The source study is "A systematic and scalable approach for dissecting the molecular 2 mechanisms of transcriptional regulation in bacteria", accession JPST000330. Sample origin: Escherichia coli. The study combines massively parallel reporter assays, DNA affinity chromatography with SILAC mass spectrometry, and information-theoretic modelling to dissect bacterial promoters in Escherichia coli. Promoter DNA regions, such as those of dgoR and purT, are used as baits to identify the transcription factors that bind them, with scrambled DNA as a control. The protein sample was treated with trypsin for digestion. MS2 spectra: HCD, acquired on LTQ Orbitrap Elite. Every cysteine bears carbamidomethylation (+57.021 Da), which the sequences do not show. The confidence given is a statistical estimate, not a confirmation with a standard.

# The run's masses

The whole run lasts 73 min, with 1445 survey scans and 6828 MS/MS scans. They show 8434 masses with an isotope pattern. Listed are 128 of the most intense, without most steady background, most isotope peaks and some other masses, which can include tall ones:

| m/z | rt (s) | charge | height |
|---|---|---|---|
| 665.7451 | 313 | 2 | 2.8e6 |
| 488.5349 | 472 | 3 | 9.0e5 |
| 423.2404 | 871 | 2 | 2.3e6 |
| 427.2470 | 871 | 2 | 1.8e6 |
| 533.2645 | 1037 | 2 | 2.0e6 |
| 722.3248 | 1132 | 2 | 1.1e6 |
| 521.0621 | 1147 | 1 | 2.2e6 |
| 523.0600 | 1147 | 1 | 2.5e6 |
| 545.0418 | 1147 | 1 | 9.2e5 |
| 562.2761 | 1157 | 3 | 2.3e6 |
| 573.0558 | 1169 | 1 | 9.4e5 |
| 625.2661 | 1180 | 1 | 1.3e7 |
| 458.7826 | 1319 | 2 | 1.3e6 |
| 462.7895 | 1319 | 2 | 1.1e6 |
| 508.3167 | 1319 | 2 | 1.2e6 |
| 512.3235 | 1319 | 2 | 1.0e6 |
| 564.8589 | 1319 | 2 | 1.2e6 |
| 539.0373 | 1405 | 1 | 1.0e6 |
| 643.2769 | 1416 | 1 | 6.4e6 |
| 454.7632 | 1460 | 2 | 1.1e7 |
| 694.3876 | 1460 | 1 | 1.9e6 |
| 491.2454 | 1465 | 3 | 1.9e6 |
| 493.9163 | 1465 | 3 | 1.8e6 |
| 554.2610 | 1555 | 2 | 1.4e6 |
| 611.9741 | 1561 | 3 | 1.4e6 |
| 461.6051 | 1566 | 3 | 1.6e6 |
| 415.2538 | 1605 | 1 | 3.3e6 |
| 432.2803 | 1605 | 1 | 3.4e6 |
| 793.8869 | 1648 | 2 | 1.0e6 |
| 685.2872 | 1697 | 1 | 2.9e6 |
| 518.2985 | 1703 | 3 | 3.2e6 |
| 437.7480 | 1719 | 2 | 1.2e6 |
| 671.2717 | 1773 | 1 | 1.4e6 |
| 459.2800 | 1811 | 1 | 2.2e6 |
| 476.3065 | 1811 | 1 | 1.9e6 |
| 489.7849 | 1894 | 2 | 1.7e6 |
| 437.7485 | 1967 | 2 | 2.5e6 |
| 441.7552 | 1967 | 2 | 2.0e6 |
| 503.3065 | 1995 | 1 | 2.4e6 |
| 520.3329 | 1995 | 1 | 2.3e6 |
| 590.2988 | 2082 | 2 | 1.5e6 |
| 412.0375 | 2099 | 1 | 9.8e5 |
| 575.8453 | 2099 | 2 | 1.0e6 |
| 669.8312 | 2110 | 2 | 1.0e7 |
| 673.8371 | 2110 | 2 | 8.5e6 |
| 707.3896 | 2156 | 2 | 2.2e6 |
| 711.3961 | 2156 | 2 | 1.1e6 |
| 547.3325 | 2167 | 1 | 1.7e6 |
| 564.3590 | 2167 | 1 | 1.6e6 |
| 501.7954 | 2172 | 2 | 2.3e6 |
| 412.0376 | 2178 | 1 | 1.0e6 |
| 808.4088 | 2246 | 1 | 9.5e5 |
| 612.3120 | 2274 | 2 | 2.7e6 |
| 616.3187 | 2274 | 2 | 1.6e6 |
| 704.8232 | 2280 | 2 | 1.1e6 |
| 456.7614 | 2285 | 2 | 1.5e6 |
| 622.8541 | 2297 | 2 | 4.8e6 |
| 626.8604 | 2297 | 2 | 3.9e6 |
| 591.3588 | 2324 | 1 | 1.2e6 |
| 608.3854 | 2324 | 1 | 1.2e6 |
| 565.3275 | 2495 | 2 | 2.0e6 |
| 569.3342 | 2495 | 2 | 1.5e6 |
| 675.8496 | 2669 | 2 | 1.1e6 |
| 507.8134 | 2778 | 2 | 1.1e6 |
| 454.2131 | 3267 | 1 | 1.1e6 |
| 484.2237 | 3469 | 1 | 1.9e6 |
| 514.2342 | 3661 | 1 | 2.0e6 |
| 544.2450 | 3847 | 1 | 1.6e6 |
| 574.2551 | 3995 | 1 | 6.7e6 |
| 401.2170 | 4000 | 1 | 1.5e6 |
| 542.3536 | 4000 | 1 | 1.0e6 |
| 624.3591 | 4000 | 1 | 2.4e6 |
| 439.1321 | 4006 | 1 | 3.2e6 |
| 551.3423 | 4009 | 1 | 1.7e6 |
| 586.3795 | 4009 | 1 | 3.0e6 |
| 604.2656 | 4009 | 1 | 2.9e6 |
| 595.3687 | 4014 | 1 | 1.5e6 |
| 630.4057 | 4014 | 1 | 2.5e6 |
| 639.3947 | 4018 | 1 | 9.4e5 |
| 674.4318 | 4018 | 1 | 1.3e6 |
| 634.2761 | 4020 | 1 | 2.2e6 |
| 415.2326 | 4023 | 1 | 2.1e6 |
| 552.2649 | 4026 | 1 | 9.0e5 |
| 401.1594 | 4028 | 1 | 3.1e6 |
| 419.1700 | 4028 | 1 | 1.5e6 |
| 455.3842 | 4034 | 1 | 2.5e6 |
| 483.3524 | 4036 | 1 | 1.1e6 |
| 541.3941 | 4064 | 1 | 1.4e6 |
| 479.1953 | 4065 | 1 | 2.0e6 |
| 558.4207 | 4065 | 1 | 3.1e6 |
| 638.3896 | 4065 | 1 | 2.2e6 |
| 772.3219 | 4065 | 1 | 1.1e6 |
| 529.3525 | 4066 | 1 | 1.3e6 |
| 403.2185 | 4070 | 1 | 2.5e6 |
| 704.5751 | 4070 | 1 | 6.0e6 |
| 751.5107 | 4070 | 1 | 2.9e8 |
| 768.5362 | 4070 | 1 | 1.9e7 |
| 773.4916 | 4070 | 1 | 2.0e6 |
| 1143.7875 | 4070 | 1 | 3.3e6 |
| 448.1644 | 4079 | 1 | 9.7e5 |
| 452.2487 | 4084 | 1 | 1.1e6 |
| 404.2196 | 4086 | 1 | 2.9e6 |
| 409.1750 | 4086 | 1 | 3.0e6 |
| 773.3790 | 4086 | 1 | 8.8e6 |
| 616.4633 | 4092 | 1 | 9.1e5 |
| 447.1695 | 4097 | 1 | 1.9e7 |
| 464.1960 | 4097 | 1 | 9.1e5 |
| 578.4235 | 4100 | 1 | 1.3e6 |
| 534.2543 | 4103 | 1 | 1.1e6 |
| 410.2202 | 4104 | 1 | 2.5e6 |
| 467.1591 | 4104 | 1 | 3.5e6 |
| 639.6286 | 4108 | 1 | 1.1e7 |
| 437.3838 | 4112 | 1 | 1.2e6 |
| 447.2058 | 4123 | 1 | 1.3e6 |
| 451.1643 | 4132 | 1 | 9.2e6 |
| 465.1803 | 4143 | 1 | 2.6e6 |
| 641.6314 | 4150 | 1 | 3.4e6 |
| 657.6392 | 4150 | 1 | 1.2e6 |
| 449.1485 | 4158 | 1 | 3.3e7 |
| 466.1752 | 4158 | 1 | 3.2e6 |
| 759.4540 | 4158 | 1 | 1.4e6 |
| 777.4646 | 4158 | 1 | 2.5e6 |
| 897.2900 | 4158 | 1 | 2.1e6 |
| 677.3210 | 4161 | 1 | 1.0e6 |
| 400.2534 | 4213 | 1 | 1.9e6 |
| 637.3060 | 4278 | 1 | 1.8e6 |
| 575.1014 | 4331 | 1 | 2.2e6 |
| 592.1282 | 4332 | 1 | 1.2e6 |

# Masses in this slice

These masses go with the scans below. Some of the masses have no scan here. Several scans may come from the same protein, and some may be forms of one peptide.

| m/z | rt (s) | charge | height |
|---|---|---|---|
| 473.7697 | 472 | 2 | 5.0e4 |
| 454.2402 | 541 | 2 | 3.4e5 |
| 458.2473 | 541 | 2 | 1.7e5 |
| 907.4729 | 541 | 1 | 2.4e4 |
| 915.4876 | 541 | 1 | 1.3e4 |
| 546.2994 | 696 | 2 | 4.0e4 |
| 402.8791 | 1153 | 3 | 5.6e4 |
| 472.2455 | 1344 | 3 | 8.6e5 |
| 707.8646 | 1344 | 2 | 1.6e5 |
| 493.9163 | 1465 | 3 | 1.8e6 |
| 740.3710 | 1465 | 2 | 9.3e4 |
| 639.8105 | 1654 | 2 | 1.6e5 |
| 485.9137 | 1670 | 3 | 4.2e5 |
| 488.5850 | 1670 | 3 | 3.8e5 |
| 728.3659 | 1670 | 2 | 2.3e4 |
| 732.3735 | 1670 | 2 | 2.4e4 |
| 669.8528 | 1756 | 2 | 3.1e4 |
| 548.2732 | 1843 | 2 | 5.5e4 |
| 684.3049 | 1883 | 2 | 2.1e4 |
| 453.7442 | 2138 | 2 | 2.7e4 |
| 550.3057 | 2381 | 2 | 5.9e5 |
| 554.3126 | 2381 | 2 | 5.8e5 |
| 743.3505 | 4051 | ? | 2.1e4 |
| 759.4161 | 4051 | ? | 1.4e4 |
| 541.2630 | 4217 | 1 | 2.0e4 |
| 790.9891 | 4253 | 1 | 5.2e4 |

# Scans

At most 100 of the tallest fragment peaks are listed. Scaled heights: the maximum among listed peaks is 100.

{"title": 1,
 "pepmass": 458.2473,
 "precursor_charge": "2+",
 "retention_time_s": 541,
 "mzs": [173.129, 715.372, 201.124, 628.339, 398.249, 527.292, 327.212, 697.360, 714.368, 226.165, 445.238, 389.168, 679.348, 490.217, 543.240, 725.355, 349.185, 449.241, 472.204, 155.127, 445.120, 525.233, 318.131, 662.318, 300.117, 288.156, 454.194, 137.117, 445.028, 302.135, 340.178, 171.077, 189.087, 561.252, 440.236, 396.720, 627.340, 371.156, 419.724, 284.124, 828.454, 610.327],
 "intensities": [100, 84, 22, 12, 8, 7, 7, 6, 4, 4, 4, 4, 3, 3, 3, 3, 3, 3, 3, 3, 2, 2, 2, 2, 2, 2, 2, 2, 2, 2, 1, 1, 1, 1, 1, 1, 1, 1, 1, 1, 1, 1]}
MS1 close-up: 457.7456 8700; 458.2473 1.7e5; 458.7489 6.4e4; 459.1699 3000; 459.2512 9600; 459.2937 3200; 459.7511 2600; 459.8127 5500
Shortlist:
1. SLSTEATAK(+8.01), probability 99%
Protein: Small ribosomal subunit protein uS15 (rpsO, P0ADZ4)
Fragment assignments: y1 = 155.127 | y2 = 226.165 | y3 = 327.212 | y4 = 398.249 | y5 = 527.292 | y6 = 628.339 | y7 = 715.372 | y8 = 828.454 | b2 = 201.124 | b3 = 288.156 | y1-H2O = 137.117 | y6-H2O = 610.327 | y7-H2O = 697.360 | y7-H2O²⁺ = 349.185 | a2 = 173.129 | precursor-H2O²⁺ = 449.241 | int. ST-H2O = 171.077 | int. ST = 189.087 | int. TEA-H2O = 284.124 | int. STE-H2O = 300.117 | int. TEA = 302.135 | int. STE = 318.131 | int. STEA = 389.168

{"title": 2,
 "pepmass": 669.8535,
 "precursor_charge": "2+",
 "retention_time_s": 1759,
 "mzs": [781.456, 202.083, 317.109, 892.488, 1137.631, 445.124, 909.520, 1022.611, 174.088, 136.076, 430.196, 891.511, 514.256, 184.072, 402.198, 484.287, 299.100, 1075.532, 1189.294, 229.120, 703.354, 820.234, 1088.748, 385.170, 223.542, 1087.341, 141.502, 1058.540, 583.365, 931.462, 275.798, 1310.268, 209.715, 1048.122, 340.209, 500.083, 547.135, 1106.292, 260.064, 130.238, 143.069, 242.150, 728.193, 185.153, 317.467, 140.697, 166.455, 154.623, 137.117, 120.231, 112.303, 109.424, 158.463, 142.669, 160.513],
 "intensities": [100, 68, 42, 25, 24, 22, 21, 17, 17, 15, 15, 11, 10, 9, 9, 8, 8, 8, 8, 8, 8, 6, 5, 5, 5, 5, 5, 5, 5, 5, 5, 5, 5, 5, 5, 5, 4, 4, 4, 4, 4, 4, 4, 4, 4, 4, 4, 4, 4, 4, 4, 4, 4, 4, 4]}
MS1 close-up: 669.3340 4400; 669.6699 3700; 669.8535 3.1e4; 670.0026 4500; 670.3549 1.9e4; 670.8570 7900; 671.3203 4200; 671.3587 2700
Shortlist:
1. NSDIQPTVESLK(+8.01), probability 99%
Protein: Histidine-binding periplasmic protein (hisJ, P0AEU2)
Fragment assignments: y4 = 484.287 | y5 = 583.365 | y7 = 781.456 | y8 = 909.520 | y9 = 1022.611 | y10 = 1137.631 | b2 = 202.083 | b3 = 317.109 | b4 = 430.196 | y1-H2O = 137.117 | y8-H2O = 891.511 | y8-NH3 = 892.488 | b2-H2O = 184.072 | b3-H2O = 299.100 | a2 = 174.088 | a4 = 402.198 | int. DI = 229.120 | int. IQ = 242.150 | int. PTVES = 514.256

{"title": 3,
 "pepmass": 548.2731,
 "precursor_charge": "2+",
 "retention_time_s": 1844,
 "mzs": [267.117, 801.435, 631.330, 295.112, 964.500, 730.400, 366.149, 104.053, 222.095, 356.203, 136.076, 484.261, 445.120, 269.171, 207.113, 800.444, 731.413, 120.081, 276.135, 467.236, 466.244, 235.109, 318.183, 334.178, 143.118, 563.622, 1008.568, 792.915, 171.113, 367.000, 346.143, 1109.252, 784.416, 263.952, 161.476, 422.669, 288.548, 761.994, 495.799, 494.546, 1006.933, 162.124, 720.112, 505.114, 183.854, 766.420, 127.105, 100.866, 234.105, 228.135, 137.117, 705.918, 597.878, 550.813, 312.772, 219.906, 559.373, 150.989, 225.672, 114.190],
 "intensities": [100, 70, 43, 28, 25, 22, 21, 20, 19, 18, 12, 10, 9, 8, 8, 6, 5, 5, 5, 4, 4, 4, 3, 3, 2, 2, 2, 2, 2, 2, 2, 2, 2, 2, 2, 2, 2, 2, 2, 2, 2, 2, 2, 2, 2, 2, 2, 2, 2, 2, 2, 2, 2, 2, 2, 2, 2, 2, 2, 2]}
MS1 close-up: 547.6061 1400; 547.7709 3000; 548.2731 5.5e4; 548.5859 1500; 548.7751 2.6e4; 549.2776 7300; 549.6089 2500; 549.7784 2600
Shortlist:
1. MYAVFQSGGK(+8.01), probability 99%
Protein: Large ribosomal subunit protein bL21 (rplU, P0AG49)
Fragment assignments: y3 = 269.171 | y4 = 356.203 | y5 = 484.261 | y6 = 631.330 | y7 = 730.400 | y8 = 801.435 | y9 = 964.500 | b2 = 295.112 | b3 = 366.149 | y1-H2O = 137.117 | y5-NH3 = 467.236 | y8-NH3 = 784.416 | a2 = 267.117 | int. AV-CO = 143.118 | int. AV = 171.113 | int. YA-CO = 207.113 | int. YA = 235.109 | int. FQ = 276.135 | int. AVF = 318.183 | int. YAV = 334.178 | Imm-M = 104.053 | Imm-F = 120.081 | Imm-Y = 136.076 | y7 isotope = 731.413

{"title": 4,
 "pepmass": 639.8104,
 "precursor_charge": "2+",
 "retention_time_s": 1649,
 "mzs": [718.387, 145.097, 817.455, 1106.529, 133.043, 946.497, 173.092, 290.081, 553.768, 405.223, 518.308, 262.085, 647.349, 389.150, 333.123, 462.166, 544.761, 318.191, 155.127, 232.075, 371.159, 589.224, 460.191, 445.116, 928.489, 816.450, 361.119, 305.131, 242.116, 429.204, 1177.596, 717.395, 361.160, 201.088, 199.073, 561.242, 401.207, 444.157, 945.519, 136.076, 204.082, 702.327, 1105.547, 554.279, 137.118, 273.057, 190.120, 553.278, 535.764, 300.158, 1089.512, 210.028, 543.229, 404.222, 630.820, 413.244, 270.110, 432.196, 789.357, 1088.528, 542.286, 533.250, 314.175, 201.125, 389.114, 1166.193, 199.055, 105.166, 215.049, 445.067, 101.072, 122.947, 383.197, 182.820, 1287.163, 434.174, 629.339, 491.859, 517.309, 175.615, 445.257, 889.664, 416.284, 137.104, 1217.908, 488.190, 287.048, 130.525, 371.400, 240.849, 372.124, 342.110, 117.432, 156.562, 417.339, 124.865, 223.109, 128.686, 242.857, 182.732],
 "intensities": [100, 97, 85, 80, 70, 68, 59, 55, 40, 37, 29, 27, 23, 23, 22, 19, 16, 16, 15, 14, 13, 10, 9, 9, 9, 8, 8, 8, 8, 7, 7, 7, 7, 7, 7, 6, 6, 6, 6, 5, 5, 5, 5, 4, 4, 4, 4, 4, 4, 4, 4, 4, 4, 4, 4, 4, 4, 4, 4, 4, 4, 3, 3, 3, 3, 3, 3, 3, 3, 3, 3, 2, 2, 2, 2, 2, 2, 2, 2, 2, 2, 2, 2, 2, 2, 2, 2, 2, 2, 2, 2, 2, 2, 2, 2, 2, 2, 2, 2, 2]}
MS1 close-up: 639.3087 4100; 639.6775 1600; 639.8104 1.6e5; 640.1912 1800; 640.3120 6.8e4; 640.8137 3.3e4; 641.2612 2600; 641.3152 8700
Shortlist:
1. TACEVAEISYK(+8.01), probability 99%
Protein: cAMP-activated global transcriptional regulator CRP (crp, P0ACK0)
Fragment assignments: y1 = 155.127 | y2 = 318.191 | y3 = 405.223 | y4 = 518.308 | y5 = 647.349 | y6 = 718.387 | y7 = 817.455 | y8 = 946.497 | y9 = 1106.529 | y9²⁺ = 553.768 | b2 = 173.092 | b3 = 333.123 | b4 = 462.166 | y1-H2O = 137.118 | y5-H2O = 629.339 | y8-H2O = 928.489 | y9-H2O = 1088.528 | y9-NH3 = 1089.512 | y9-H2O²⁺ = 544.761 | b4-H2O = 444.157 | b5-H2O = 543.229 | a2 = 145.097 | a3 = 305.131 | a4 = 434.174 | int. AE = 201.088 | int. IS = 201.125 | int. AC-CO = 204.082 | int. AC = 232.075 | int. CE-CO = 262.085 | int. CE = 290.081 | int. EVA = 300.158 | int. AEI = 314.175 | int. ACE = 361.119 | int. CEV = 389.150 | int. AEIS = 401.207 | int. VAEI = 413.244 | int. EVAE = 429.204 | int. ACEV = 460.191 | Imm-C(cam) = 133.043 | Imm-Y = 136.076 | y9²⁺ isotope = 554.279

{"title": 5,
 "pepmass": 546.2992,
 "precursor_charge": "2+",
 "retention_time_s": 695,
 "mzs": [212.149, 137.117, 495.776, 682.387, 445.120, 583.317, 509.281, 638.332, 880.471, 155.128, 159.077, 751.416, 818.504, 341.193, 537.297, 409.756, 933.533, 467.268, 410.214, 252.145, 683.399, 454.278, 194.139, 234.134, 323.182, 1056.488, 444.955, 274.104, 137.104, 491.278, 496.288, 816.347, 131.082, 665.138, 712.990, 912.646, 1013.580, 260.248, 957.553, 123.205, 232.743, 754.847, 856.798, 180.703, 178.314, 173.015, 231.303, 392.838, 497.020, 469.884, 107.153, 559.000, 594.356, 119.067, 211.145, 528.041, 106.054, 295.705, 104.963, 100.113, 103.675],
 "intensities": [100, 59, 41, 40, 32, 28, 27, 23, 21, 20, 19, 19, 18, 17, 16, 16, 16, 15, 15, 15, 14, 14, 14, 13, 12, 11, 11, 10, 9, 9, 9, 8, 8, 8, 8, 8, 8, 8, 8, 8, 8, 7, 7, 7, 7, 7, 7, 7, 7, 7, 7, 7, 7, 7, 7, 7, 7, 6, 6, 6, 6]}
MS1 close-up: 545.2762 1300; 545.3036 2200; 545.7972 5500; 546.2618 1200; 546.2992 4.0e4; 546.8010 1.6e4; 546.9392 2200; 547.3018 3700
Shortlist:
1. TGDK(+8.01)VELEGK(+8.01), probability 99%
Protein: Integration host factor subunit beta (ihfB, P0A6Y3)
Fragment assignments: y1 = 155.128 | y2 = 212.149 | y3 = 341.193 | y4 = 454.278 | y5 = 583.317 | y6 = 682.387 | y7 = 818.504 | y7²⁺ = 409.756 | y8 = 933.533 | y8²⁺ = 467.268 | y9²⁺ = 495.776 | b2 = 159.077 | b3 = 274.104 | b4 = 410.214 | b5 = 509.281 | b6 = 638.332 | b7 = 751.416 | b8 = 880.471 | y1-H2O = 137.117 | y2-H2O = 194.139 | y3-H2O = 323.182 | b5-H2O = 491.278 | a2 = 131.082 | precursor-H2O²⁺ = 537.297 | int. DK(+8.01) = 252.145 | y6 isotope = 683.399

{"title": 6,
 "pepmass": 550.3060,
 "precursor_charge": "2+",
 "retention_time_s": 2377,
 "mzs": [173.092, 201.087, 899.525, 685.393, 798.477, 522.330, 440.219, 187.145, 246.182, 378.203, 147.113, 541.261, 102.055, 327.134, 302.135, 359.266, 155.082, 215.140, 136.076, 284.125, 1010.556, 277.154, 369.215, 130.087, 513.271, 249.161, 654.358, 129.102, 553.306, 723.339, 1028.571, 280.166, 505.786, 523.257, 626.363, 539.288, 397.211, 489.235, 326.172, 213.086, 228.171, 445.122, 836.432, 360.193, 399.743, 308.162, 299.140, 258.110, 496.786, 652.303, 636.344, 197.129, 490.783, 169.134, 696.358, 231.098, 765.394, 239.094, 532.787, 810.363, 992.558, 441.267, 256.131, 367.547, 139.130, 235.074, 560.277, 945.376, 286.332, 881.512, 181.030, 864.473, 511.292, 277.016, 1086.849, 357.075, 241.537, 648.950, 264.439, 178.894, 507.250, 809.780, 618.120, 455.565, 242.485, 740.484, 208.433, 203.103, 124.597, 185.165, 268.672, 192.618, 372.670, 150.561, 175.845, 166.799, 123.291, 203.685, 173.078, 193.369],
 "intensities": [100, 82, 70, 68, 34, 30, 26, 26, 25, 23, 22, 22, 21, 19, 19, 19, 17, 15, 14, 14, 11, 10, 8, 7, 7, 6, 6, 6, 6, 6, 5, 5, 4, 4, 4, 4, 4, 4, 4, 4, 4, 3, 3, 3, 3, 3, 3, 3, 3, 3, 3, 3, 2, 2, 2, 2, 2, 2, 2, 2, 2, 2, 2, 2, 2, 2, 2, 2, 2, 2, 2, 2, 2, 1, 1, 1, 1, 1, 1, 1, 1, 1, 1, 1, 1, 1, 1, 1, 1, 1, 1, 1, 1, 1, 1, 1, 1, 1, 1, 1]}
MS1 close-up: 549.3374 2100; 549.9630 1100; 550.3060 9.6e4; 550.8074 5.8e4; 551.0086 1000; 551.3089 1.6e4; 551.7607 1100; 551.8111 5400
Shortlist:
1. AETLYYIVK, probability 99%
Protein: cAMP-activated global transcriptional regulator CRP (crp, P0ACK0)
Fragment assignments: y1 = 147.113 | y2 = 246.182 | y3 = 359.266 | y4 = 522.330 | y5 = 685.393 | y6 = 798.477 | y6²⁺ = 399.743 | y7 = 899.525 | y8 = 1028.571 | b2 = 201.087 | b3 = 302.135 | y1-H2O = 129.102 | y1-NH3 = 130.087 | y2-H2O = 228.171 | y7-H2O = 881.512 | y8-H2O = 1010.556 | y8-H2O²⁺ = 505.786 | b3-H2O = 284.125 | b4-H2O = 397.211 | b5-H2O = 560.277 | b6-H2O = 723.339 | a2 = 173.092 | int. TL-CO = 187.145 | int. TL-H2O = 197.129 | int. ET-CO = 203.103 | int. ET-H2O = 213.086 | int. TL = 215.140 | int. ET = 231.098 | int. LY-CO = 249.161 | int. LY = 277.154 | int. YY-CO = 299.140 | int. YY = 327.134 | int. TLY-H2O = 360.193 | int. TLY = 378.203 | int. LYY = 440.219 | int. ETLY = 507.250 | int. YYIV = 539.288 | int. TLYY = 541.261 | int. LYYI = 553.306 | Imm-E = 102.055 | Imm-Y = 136.076

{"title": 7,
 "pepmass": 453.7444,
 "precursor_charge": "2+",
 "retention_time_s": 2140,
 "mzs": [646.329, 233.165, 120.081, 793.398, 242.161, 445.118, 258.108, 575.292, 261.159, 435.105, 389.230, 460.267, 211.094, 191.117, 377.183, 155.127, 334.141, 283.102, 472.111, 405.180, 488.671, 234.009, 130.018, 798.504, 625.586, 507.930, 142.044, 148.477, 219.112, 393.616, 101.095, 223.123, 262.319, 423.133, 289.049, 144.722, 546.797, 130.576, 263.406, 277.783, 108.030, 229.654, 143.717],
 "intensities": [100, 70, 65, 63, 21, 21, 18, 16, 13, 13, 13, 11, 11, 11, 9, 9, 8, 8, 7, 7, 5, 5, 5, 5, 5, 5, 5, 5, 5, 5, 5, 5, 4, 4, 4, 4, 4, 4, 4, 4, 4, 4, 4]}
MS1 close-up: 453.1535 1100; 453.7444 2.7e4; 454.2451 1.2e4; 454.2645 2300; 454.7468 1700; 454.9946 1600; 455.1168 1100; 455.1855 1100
Shortlist:
1. LFADAFSK(+8.01), probability 99%
Protein: Modulator of FtsH protease HflC (hflC, P0ABC5)
Fragment assignments: y1 = 155.127 | y2 = 242.161 | y3 = 389.230 | y4 = 460.267 | y5 = 575.292 | y6 = 646.329 | y7 = 793.398 | b2 = 261.159 | a2 = 233.165 | int. FA-CO = 191.117 | int. FA = 219.112 | int. ADA = 258.108 | int. FAD = 334.141 | int. FADA = 405.180 | Imm-F = 120.081

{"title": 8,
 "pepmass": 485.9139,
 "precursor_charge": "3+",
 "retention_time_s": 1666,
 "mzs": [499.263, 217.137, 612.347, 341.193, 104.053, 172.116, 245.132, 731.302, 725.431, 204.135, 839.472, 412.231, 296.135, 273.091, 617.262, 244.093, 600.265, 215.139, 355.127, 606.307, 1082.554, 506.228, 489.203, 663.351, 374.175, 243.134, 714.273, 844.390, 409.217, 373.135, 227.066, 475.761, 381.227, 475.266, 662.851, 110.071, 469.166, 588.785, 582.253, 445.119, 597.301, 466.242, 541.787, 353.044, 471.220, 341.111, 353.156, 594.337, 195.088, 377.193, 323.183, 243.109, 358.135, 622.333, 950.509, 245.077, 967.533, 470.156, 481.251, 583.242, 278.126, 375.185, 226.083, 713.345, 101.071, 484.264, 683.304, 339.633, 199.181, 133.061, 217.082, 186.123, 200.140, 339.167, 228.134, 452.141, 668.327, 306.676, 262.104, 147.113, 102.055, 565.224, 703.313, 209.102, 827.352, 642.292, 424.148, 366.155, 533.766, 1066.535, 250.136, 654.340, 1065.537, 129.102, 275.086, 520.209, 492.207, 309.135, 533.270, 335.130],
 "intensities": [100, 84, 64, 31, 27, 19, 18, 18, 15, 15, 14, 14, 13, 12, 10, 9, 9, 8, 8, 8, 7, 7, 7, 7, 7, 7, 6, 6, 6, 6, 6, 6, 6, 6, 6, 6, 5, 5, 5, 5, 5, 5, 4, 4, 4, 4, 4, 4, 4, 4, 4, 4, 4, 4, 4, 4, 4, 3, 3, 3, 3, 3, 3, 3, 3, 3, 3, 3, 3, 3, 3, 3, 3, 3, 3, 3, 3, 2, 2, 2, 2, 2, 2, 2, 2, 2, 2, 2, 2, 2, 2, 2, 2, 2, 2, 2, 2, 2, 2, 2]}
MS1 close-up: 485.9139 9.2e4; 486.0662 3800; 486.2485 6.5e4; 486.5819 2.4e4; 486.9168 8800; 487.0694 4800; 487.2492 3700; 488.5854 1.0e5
Shortlist:
1. MLEDQNLISAHGK, probability 99%
Protein: cAMP-activated global transcriptional regulator CRP (crp, P0ACK0)
Fragment assignments: y1 = 147.113 | y2 = 204.135 | y3 = 341.193 | y4 = 412.231 | y5 = 499.263 | y5²⁺ = 250.136 | y6 = 612.347 | y6²⁺ = 306.676 | y7 = 725.431 | y8 = 839.472 | y9 = 967.533 | y10 = 1082.554 | y10²⁺ = 541.787 | y11²⁺ = 606.307 | y12²⁺ = 662.851 | b2 = 245.132 | b3 = 374.175 | b4 = 489.203 | b5 = 617.262 | b6 = 731.302 | b7 = 844.390 | y1-H2O = 129.102 | y2-H2O = 186.123 | y3-H2O = 323.183 | y5-H2O = 481.251 | y6-H2O = 594.337 | y9-NH3 = 950.509 | y9-H2O²⁺ = 475.266 | y9-NH3²⁺ = 475.761 | y10-NH3 = 1065.537 | y10-NH3²⁺ = 533.270 | y11-H2O²⁺ = 597.301 | y12-NH3²⁺ = 654.340 | b6-NH3 = 714.273 | a2 = 217.137 | a6 = 703.313 | int. HG = 195.088 | int. NL-CO = 200.140 | int. AH = 209.102 | int. LE-CO = 215.139 | int. ED-CO = 217.082 | int. ED-H2O = 227.066 | int. NL = 228.134 | int. QN = 243.109 | int. LE = 243.134 | int. DQ = 244.093 | int. ED = 245.077 | int. SAH-H2O = 278.126 | int. SAH = 296.135 | int. SAHG = 353.156 | int. EDQ-H2O = 355.127 | int. DQN = 358.135 | int. EDQ = 373.135 | int. ISAH = 409.217 | int. DQNL = 471.220 | Imm-Q = 101.071 | Imm-E = 102.055 | Imm-M = 104.053 | Imm-H = 110.071 | y10-NH3²⁺ isotope = 533.766 | y12²⁺ isotope = 663.351 | y10-NH3 isotope = 1066.535

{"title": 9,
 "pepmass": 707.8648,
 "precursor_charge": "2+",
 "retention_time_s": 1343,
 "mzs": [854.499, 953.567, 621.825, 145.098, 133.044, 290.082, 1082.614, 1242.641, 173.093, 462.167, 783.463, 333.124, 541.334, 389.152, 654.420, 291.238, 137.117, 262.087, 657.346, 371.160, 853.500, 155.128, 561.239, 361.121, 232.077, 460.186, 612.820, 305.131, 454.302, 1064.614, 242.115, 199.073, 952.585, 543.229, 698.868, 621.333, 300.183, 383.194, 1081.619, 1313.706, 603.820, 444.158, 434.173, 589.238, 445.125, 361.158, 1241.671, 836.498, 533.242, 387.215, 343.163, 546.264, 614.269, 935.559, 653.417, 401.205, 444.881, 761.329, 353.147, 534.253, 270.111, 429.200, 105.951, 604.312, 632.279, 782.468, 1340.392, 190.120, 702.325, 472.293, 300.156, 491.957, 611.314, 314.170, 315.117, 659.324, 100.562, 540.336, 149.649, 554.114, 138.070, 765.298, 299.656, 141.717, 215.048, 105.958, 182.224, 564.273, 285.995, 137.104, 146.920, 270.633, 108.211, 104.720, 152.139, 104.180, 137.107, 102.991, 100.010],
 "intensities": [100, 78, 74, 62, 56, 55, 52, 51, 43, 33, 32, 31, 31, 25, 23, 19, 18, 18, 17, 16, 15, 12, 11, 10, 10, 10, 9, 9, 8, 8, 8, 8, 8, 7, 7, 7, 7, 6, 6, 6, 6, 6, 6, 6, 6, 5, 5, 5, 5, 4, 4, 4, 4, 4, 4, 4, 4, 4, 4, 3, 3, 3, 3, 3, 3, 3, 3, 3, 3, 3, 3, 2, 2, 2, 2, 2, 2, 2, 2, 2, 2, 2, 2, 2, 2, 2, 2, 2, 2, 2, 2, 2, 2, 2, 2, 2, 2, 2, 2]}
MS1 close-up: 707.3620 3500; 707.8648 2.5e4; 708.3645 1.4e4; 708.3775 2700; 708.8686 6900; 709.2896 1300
Against scan 4, the neutral mass is about 136.11 Da heavier. Recurring here: scan 4's b2, b3, b4 and y1. Shifted by that mass: that scan's y2 to 454.302 (y3 here), y3 to 541.334 (y4 here), y4 to 654.420 (y5 here), y5 to 783.463 (y6 here), y6 to 854.499 (y7 here).
Shortlist:
1. TACEVAEISYK(+8.01)K(+8.01), probability 99%
Protein: cAMP-activated global transcriptional regulator CRP (crp, P0ACK0)
Fragment assignments: y1 = 155.128 | y2 = 291.238 | y3 = 454.302 | y4 = 541.334 | y5 = 654.420 | y6 = 783.463 | y7 = 854.499 | y8 = 953.567 | y9 = 1082.614 | y10 = 1242.641 | y10²⁺ = 621.825 | y11²⁺ = 657.346 | b2 = 173.093 | b3 = 333.124 | b4 = 462.167 | b5 = 561.239 | b6 = 632.279 | y1-H2O = 137.117 | y7-H2O = 836.498 | y8-H2O = 935.559 | y9-H2O = 1064.614 | y10-H2O²⁺ = 612.820 | b3-H2O = 315.117 | b4-H2O = 444.158 | b5-H2O = 543.229 | b6-H2O = 614.269 | a2 = 145.098 | a3 = 305.131 | a4 = 434.173 | a5 = 533.242 | precursor-H2O²⁺ = 698.868 | int. AC = 232.077 | int. CE-CO = 262.087 | int. CE = 290.082 | int. EVA = 300.156 | int. YK(+8.01) = 300.183 | int. AEI = 314.170 | int. ACE = 361.121 | int. SYK(+8.01) = 387.215 | int. CEV = 389.152 | int. AEIS = 401.205 | int. EVAE = 429.200 | int. ACEV = 460.186 | Imm-C(cam) = 133.044 | a5 isotope = 534.253

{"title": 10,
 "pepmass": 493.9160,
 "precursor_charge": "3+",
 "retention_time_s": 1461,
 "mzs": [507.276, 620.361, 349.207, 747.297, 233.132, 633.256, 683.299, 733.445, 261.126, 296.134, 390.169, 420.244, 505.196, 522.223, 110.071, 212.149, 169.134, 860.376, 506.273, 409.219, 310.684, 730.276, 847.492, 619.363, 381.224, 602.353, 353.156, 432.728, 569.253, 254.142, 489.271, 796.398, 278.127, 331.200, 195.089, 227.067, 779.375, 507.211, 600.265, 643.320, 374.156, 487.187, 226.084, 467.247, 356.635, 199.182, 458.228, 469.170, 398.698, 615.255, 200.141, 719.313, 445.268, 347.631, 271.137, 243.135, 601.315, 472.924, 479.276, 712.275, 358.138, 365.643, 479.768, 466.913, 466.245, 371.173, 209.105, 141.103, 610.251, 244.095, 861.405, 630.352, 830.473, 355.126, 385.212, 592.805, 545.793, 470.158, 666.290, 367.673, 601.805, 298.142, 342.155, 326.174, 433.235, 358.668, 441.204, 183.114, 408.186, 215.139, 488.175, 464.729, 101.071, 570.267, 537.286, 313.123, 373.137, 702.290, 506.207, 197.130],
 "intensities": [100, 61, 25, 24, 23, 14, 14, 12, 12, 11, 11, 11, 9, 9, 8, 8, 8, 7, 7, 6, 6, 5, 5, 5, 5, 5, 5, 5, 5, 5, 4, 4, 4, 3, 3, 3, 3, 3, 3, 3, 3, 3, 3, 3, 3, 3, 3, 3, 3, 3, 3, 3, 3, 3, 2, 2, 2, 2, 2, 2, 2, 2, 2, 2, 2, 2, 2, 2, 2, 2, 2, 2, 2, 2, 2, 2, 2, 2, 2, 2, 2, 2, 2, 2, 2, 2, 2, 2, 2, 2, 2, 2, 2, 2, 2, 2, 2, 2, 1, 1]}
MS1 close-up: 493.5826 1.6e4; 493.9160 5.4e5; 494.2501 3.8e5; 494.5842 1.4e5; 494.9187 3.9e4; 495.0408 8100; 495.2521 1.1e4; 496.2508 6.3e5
Shortlist:
1. M(+15.99)LEDQNLISAHGK(+8.01), probability 99%
Protein: cAMP-activated global transcriptional regulator CRP (crp, P0ACK0)
Fragment assignments: y2 = 212.149 | y3 = 349.207 | y4 = 420.244 | y5 = 507.276 | y5²⁺ = 254.142 | y6 = 620.361 | y6²⁺ = 310.684 | y7 = 733.445 | y8 = 847.492 | y10²⁺ = 545.793 | b2 = 261.126 | b3 = 390.169 | b4 = 505.196 | b5 = 633.256 | b6 = 747.297 | b7 = 860.376 | y3-H2O = 331.200 | y5-H2O = 489.271 | y6-H2O = 602.353 | y9-H2O²⁺ = 479.276 | y9-NH3²⁺ = 479.768 | b2-CH4SO = 197.130 | b3-CH4SO = 326.174 | b4-CH4SO = 441.204 | b4-H2O = 487.187 | b5-CH4SO = 569.253 | b6-CH4SO = 683.299 | b6-NH3 = 730.276 | a2 = 233.132 | a6 = 719.313 | int. HG = 195.089 | int. AH = 209.105 | int. LE-CO = 215.139 | int. LE = 243.135 | int. DQ = 244.095 | int. SAH-H2O = 278.127 | int. SAH = 296.134 | int. SAHG = 353.156 | int. EDQ-H2O = 355.126 | int. DQN = 358.138 | int. EDQ = 373.137 | int. ISAH = 409.219 | Imm-Q = 101.071 | Imm-H = 110.071 | b4 isotope = 506.207

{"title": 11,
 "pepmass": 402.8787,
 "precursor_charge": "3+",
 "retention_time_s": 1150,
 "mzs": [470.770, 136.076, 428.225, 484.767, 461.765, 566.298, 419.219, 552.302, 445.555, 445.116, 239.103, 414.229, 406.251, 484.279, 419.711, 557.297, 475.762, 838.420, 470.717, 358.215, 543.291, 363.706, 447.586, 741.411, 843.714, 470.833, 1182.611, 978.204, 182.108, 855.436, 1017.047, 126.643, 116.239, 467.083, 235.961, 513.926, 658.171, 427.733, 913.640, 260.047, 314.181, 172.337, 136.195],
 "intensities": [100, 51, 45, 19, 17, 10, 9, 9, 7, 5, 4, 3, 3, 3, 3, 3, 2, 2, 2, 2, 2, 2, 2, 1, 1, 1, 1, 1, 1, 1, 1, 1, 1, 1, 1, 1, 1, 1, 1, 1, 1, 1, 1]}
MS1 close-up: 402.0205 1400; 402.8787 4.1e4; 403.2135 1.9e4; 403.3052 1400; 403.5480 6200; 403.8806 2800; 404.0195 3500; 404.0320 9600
Shortlist:
1. ELRDRANIYG, probability 90%
Protein: Integration host factor subunit beta (ihfB, P0A6Y3)
Fragment assignments: y2 = 239.103 | b7 = 855.436 | b7²⁺ = 428.225 | b8²⁺ = 484.767 | b9²⁺ = 566.298 | b7-NH3 = 838.420 | b7-H2O²⁺ = 419.219 | b7-NH3²⁺ = 419.711 | b8-H2O²⁺ = 475.762 | b9-H2O²⁺ = 557.297 | Imm-Y = 136.076

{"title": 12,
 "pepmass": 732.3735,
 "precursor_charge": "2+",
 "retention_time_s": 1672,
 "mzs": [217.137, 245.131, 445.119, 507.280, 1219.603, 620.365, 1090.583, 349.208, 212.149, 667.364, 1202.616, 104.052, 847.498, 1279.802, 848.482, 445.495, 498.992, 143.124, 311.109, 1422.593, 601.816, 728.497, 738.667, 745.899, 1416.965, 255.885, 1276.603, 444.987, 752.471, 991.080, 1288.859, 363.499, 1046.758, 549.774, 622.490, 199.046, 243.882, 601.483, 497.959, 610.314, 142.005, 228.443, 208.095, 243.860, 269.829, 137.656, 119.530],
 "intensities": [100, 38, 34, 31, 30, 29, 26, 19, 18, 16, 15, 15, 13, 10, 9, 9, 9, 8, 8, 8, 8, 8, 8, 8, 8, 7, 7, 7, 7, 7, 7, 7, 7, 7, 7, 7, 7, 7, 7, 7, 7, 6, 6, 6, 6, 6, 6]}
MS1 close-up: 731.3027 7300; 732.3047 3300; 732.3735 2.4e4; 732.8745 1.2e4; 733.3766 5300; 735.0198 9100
Against scan 8, the neutral mass is about 8.01 Da heavier. The peaks in common include that scan's b2. Shifted by that mass: scan 8's y2 to 212.149, y3 to 349.208, y5 to 507.280, y6 to 620.365, y8 to 847.498.
Shortlist:
1. MLEDQNLISAHGK(+8.01), probability 99%
Protein: cAMP-activated global transcriptional regulator CRP (crp, P0ACK0)
Fragment assignments: y2 = 212.149 | y3 = 349.208 | y5 = 507.280 | y6 = 620.365 | y8 = 847.498 | y10 = 1090.583 | y11 = 1219.603 | y11²⁺ = 610.314 | b2 = 245.131 | y11-NH3 = 1202.616 | a2 = 217.137 | Imm-M = 104.052

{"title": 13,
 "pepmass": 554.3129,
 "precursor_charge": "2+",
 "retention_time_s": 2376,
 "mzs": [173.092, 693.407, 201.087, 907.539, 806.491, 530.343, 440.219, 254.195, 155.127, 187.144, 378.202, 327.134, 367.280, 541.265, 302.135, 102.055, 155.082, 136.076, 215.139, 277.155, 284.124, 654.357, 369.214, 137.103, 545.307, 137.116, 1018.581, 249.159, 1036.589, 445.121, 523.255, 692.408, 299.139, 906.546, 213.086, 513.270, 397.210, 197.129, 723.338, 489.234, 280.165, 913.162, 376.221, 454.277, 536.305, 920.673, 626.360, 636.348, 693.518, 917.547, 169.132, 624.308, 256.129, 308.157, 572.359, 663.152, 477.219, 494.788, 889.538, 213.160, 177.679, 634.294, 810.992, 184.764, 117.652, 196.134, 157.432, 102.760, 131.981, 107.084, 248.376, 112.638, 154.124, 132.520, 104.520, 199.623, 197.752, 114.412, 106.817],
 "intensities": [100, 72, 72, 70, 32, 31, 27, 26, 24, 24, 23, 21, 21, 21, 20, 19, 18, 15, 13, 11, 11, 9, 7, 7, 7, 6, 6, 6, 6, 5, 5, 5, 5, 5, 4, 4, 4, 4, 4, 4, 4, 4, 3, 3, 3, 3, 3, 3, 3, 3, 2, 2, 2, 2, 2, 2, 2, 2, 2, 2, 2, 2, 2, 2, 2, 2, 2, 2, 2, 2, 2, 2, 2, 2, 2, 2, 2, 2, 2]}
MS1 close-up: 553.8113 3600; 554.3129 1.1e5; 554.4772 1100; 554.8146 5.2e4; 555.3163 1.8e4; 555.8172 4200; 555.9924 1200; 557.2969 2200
Compared with scan 6, the neutral mass is about 8.01 Da heavier. Shared peaks include scan 6's b2 and b3. Moved by the same mass: scan 6's y1 to 155.127, y2 to 254.195, y3 to 367.280, y4 to 530.343, y5 to 693.407.
Shortlist:
1. AETLYYIVK(+8.01), probability 99%
Protein: cAMP-activated global transcriptional regulator CRP (crp, P0ACK0)
Fragment assignments: y1 = 155.127 | y2 = 254.195 | y3 = 367.280 | y4 = 530.343 | y5 = 693.407 | y6 = 806.491 | y7 = 907.539 | y7²⁺ = 454.277 | y8 = 1036.589 | b2 = 201.087 | b3 = 302.135 | y1-H2O = 137.116 | b3-H2O = 284.124 | b4-H2O = 397.210 | b6-H2O = 723.338 | a2 = 173.092 | precursor-H2O²⁺ = 545.307 | int. TL-CO = 187.144 | int. TL-H2O = 197.129 | int. IV = 213.160 | int. TL = 215.139 | int. LY-CO = 249.159 | int. LY = 277.155 | int. YY-CO = 299.139 | int. YY = 327.134 | int. YIV = 376.221 | int. TLY = 378.202 | int. LYY = 440.219 | int. TLYY = 541.265 | Imm-E = 102.055 | Imm-Y = 136.076

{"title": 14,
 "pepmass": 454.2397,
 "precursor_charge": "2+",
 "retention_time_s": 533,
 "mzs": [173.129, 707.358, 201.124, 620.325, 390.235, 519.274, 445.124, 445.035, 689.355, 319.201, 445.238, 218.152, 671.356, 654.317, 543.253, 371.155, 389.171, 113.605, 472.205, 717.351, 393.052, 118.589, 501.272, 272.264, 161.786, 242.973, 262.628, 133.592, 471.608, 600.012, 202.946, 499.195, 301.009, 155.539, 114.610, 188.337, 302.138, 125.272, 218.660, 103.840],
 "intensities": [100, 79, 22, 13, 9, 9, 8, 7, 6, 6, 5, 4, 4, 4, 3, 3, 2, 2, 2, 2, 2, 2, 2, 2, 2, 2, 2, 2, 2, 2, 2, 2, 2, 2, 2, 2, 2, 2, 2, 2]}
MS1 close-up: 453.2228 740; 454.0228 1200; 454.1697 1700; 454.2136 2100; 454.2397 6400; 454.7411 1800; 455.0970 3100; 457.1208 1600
Against scan 1, the neutral mass is about 8.02 Da lighter. The peaks in common include scan 1's b2. Moved by the same mass: that scan's y2 to 218.152, y3 to 319.201, y4 to 390.235, y5 to 519.274, y6 to 620.325.
Shortlist:
1. SLSTEATAK, probability 99%
Protein: Small ribosomal subunit protein uS15 (rpsO, P0ADZ4)
Fragment assignments: y2 = 218.152 | y3 = 319.201 | y4 = 390.235 | y5 = 519.274 | y6 = 620.325 | y7 = 707.358 | b2 = 201.124 | y5-H2O = 501.272 | a2 = 173.129 | precursor-H2O²⁺ = 445.238 | int. TEA = 302.138 | int. STEA = 389.171

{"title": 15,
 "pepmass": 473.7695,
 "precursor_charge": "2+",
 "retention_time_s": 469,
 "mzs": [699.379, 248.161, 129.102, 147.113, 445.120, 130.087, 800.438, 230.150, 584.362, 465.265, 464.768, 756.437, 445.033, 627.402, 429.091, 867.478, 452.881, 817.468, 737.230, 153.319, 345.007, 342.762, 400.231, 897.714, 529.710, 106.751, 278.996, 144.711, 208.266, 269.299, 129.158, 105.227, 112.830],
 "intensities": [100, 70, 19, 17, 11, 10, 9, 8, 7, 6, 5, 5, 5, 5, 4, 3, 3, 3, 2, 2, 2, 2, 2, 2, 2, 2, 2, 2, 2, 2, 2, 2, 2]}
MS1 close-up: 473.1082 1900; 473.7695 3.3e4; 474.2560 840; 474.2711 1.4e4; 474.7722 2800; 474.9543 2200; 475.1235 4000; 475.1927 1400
Shortlist:
1. SGVRAIDTK, probability 99%
Protein: Small ribosomal subunit protein uS4 (rpsD, P0A7W0)
Fragment assignments: y1 = 147.113 | y2 = 248.161 | b4 = 400.231 | b7 = 699.379 | y1-H2O = 129.102 | y1-NH3 = 130.087 | y2-H2O = 230.150 | precursor-H2O²⁺ = 464.768 | precursor-H2O²⁺ isotope = 465.265

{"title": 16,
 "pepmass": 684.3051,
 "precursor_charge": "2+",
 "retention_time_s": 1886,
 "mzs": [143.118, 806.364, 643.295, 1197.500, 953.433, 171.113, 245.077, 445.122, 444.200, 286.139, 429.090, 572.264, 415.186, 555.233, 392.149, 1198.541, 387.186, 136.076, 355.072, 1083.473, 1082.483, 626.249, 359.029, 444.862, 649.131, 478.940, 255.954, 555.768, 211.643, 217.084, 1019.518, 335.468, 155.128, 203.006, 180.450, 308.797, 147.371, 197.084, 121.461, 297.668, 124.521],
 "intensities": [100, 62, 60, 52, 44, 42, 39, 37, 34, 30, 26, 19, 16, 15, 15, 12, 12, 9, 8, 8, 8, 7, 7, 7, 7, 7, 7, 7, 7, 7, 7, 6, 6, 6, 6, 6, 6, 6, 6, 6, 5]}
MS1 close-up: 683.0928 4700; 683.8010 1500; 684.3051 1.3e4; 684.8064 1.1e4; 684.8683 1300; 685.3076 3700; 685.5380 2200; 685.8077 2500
Shortlist:
1. GIDEFYAQCEK(+8.01), probability 99%
Protein: Tryptophan synthase alpha chain (trpA, P0A877)
Fragment assignments: y1 = 155.128 | y3 = 444.200 | y4 = 572.264 | y5 = 643.295 | y6 = 806.364 | y7 = 953.433 | y8 = 1082.483 | y9 = 1197.500 | b2 = 171.113 | b3 = 286.139 | b4 = 415.186 | y4-NH3 = 555.233 | a2 = 143.118 | a4 = 387.186 | int. DE-CO = 217.084 | int. DE = 245.077 | int. DEF = 392.149 | Imm-Y = 136.076 | y8 isotope = 1083.473

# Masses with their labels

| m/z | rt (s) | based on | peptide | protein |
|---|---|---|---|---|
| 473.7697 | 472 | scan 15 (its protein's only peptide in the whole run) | SGVRAIDTK | rpsD (rests on one peptide) |
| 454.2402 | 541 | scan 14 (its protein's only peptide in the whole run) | SLSTEATAK | rpsO (rests on one peptide) |
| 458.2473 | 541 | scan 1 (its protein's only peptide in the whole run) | SLSTEATAK(+8.01) | rpsO (rests on one peptide) |
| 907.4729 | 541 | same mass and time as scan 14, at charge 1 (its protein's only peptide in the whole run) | SLSTEATAK | rpsO (rests on one peptide) |
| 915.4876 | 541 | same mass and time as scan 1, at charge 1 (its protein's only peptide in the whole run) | SLSTEATAK(+8.01) | rpsO (rests on one peptide) |
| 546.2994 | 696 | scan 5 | TGDK(+8.01)VELEGK(+8.01) | ihfB |
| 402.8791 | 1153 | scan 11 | ELRDRANIYG | ihfB |
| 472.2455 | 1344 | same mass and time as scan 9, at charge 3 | TACEVAEISYK(+8.01)K(+8.01) | crp |
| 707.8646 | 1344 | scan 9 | TACEVAEISYK(+8.01)K(+8.01) | crp |
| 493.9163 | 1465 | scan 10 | M(+15.99)LEDQNLISAHGK(+8.01) | crp |
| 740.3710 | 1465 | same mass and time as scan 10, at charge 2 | M(+15.99)LEDQNLISAHGK(+8.01) | crp |
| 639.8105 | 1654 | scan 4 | TACEVAEISYK(+8.01) | crp |
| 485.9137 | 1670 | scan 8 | MLEDQNLISAHGK | crp |
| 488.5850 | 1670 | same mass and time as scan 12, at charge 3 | MLEDQNLISAHGK(+8.01) | crp |
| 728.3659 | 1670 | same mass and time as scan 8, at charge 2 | MLEDQNLISAHGK | crp |
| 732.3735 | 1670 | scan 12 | MLEDQNLISAHGK(+8.01) | crp |
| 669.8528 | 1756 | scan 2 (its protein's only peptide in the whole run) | NSDIQPTVESLK(+8.01) | hisJ (rests on one peptide) |
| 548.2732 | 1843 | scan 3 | MYAVFQSGGK(+8.01) | rplU |
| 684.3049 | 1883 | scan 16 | GIDEFYAQCEK(+8.01) | trpA |
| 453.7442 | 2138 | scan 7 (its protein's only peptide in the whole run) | LFADAFSK(+8.01) | hflC (rests on one peptide) |
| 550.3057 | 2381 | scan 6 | AETLYYIVK | crp |
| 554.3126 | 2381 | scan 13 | AETLYYIVK(+8.01) | crp |
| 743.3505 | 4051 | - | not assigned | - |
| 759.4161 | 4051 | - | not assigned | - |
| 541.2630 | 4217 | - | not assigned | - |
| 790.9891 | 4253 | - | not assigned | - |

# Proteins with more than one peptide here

- Scans 4, 6, 8, 9, 10, 12 and 13: 4 peptides of cAMP-activated global transcriptional regulator CRP (crp, P0ACK0). These scans cover residues 37-45, 91-102 and 190-202 of its 210 residues.
- Scans 5 and 11: 2 peptides of Integration host factor subunit beta (ihfB, P0A6Y3). These scans cover residues 66-75 and 85-94 of its 94 residues.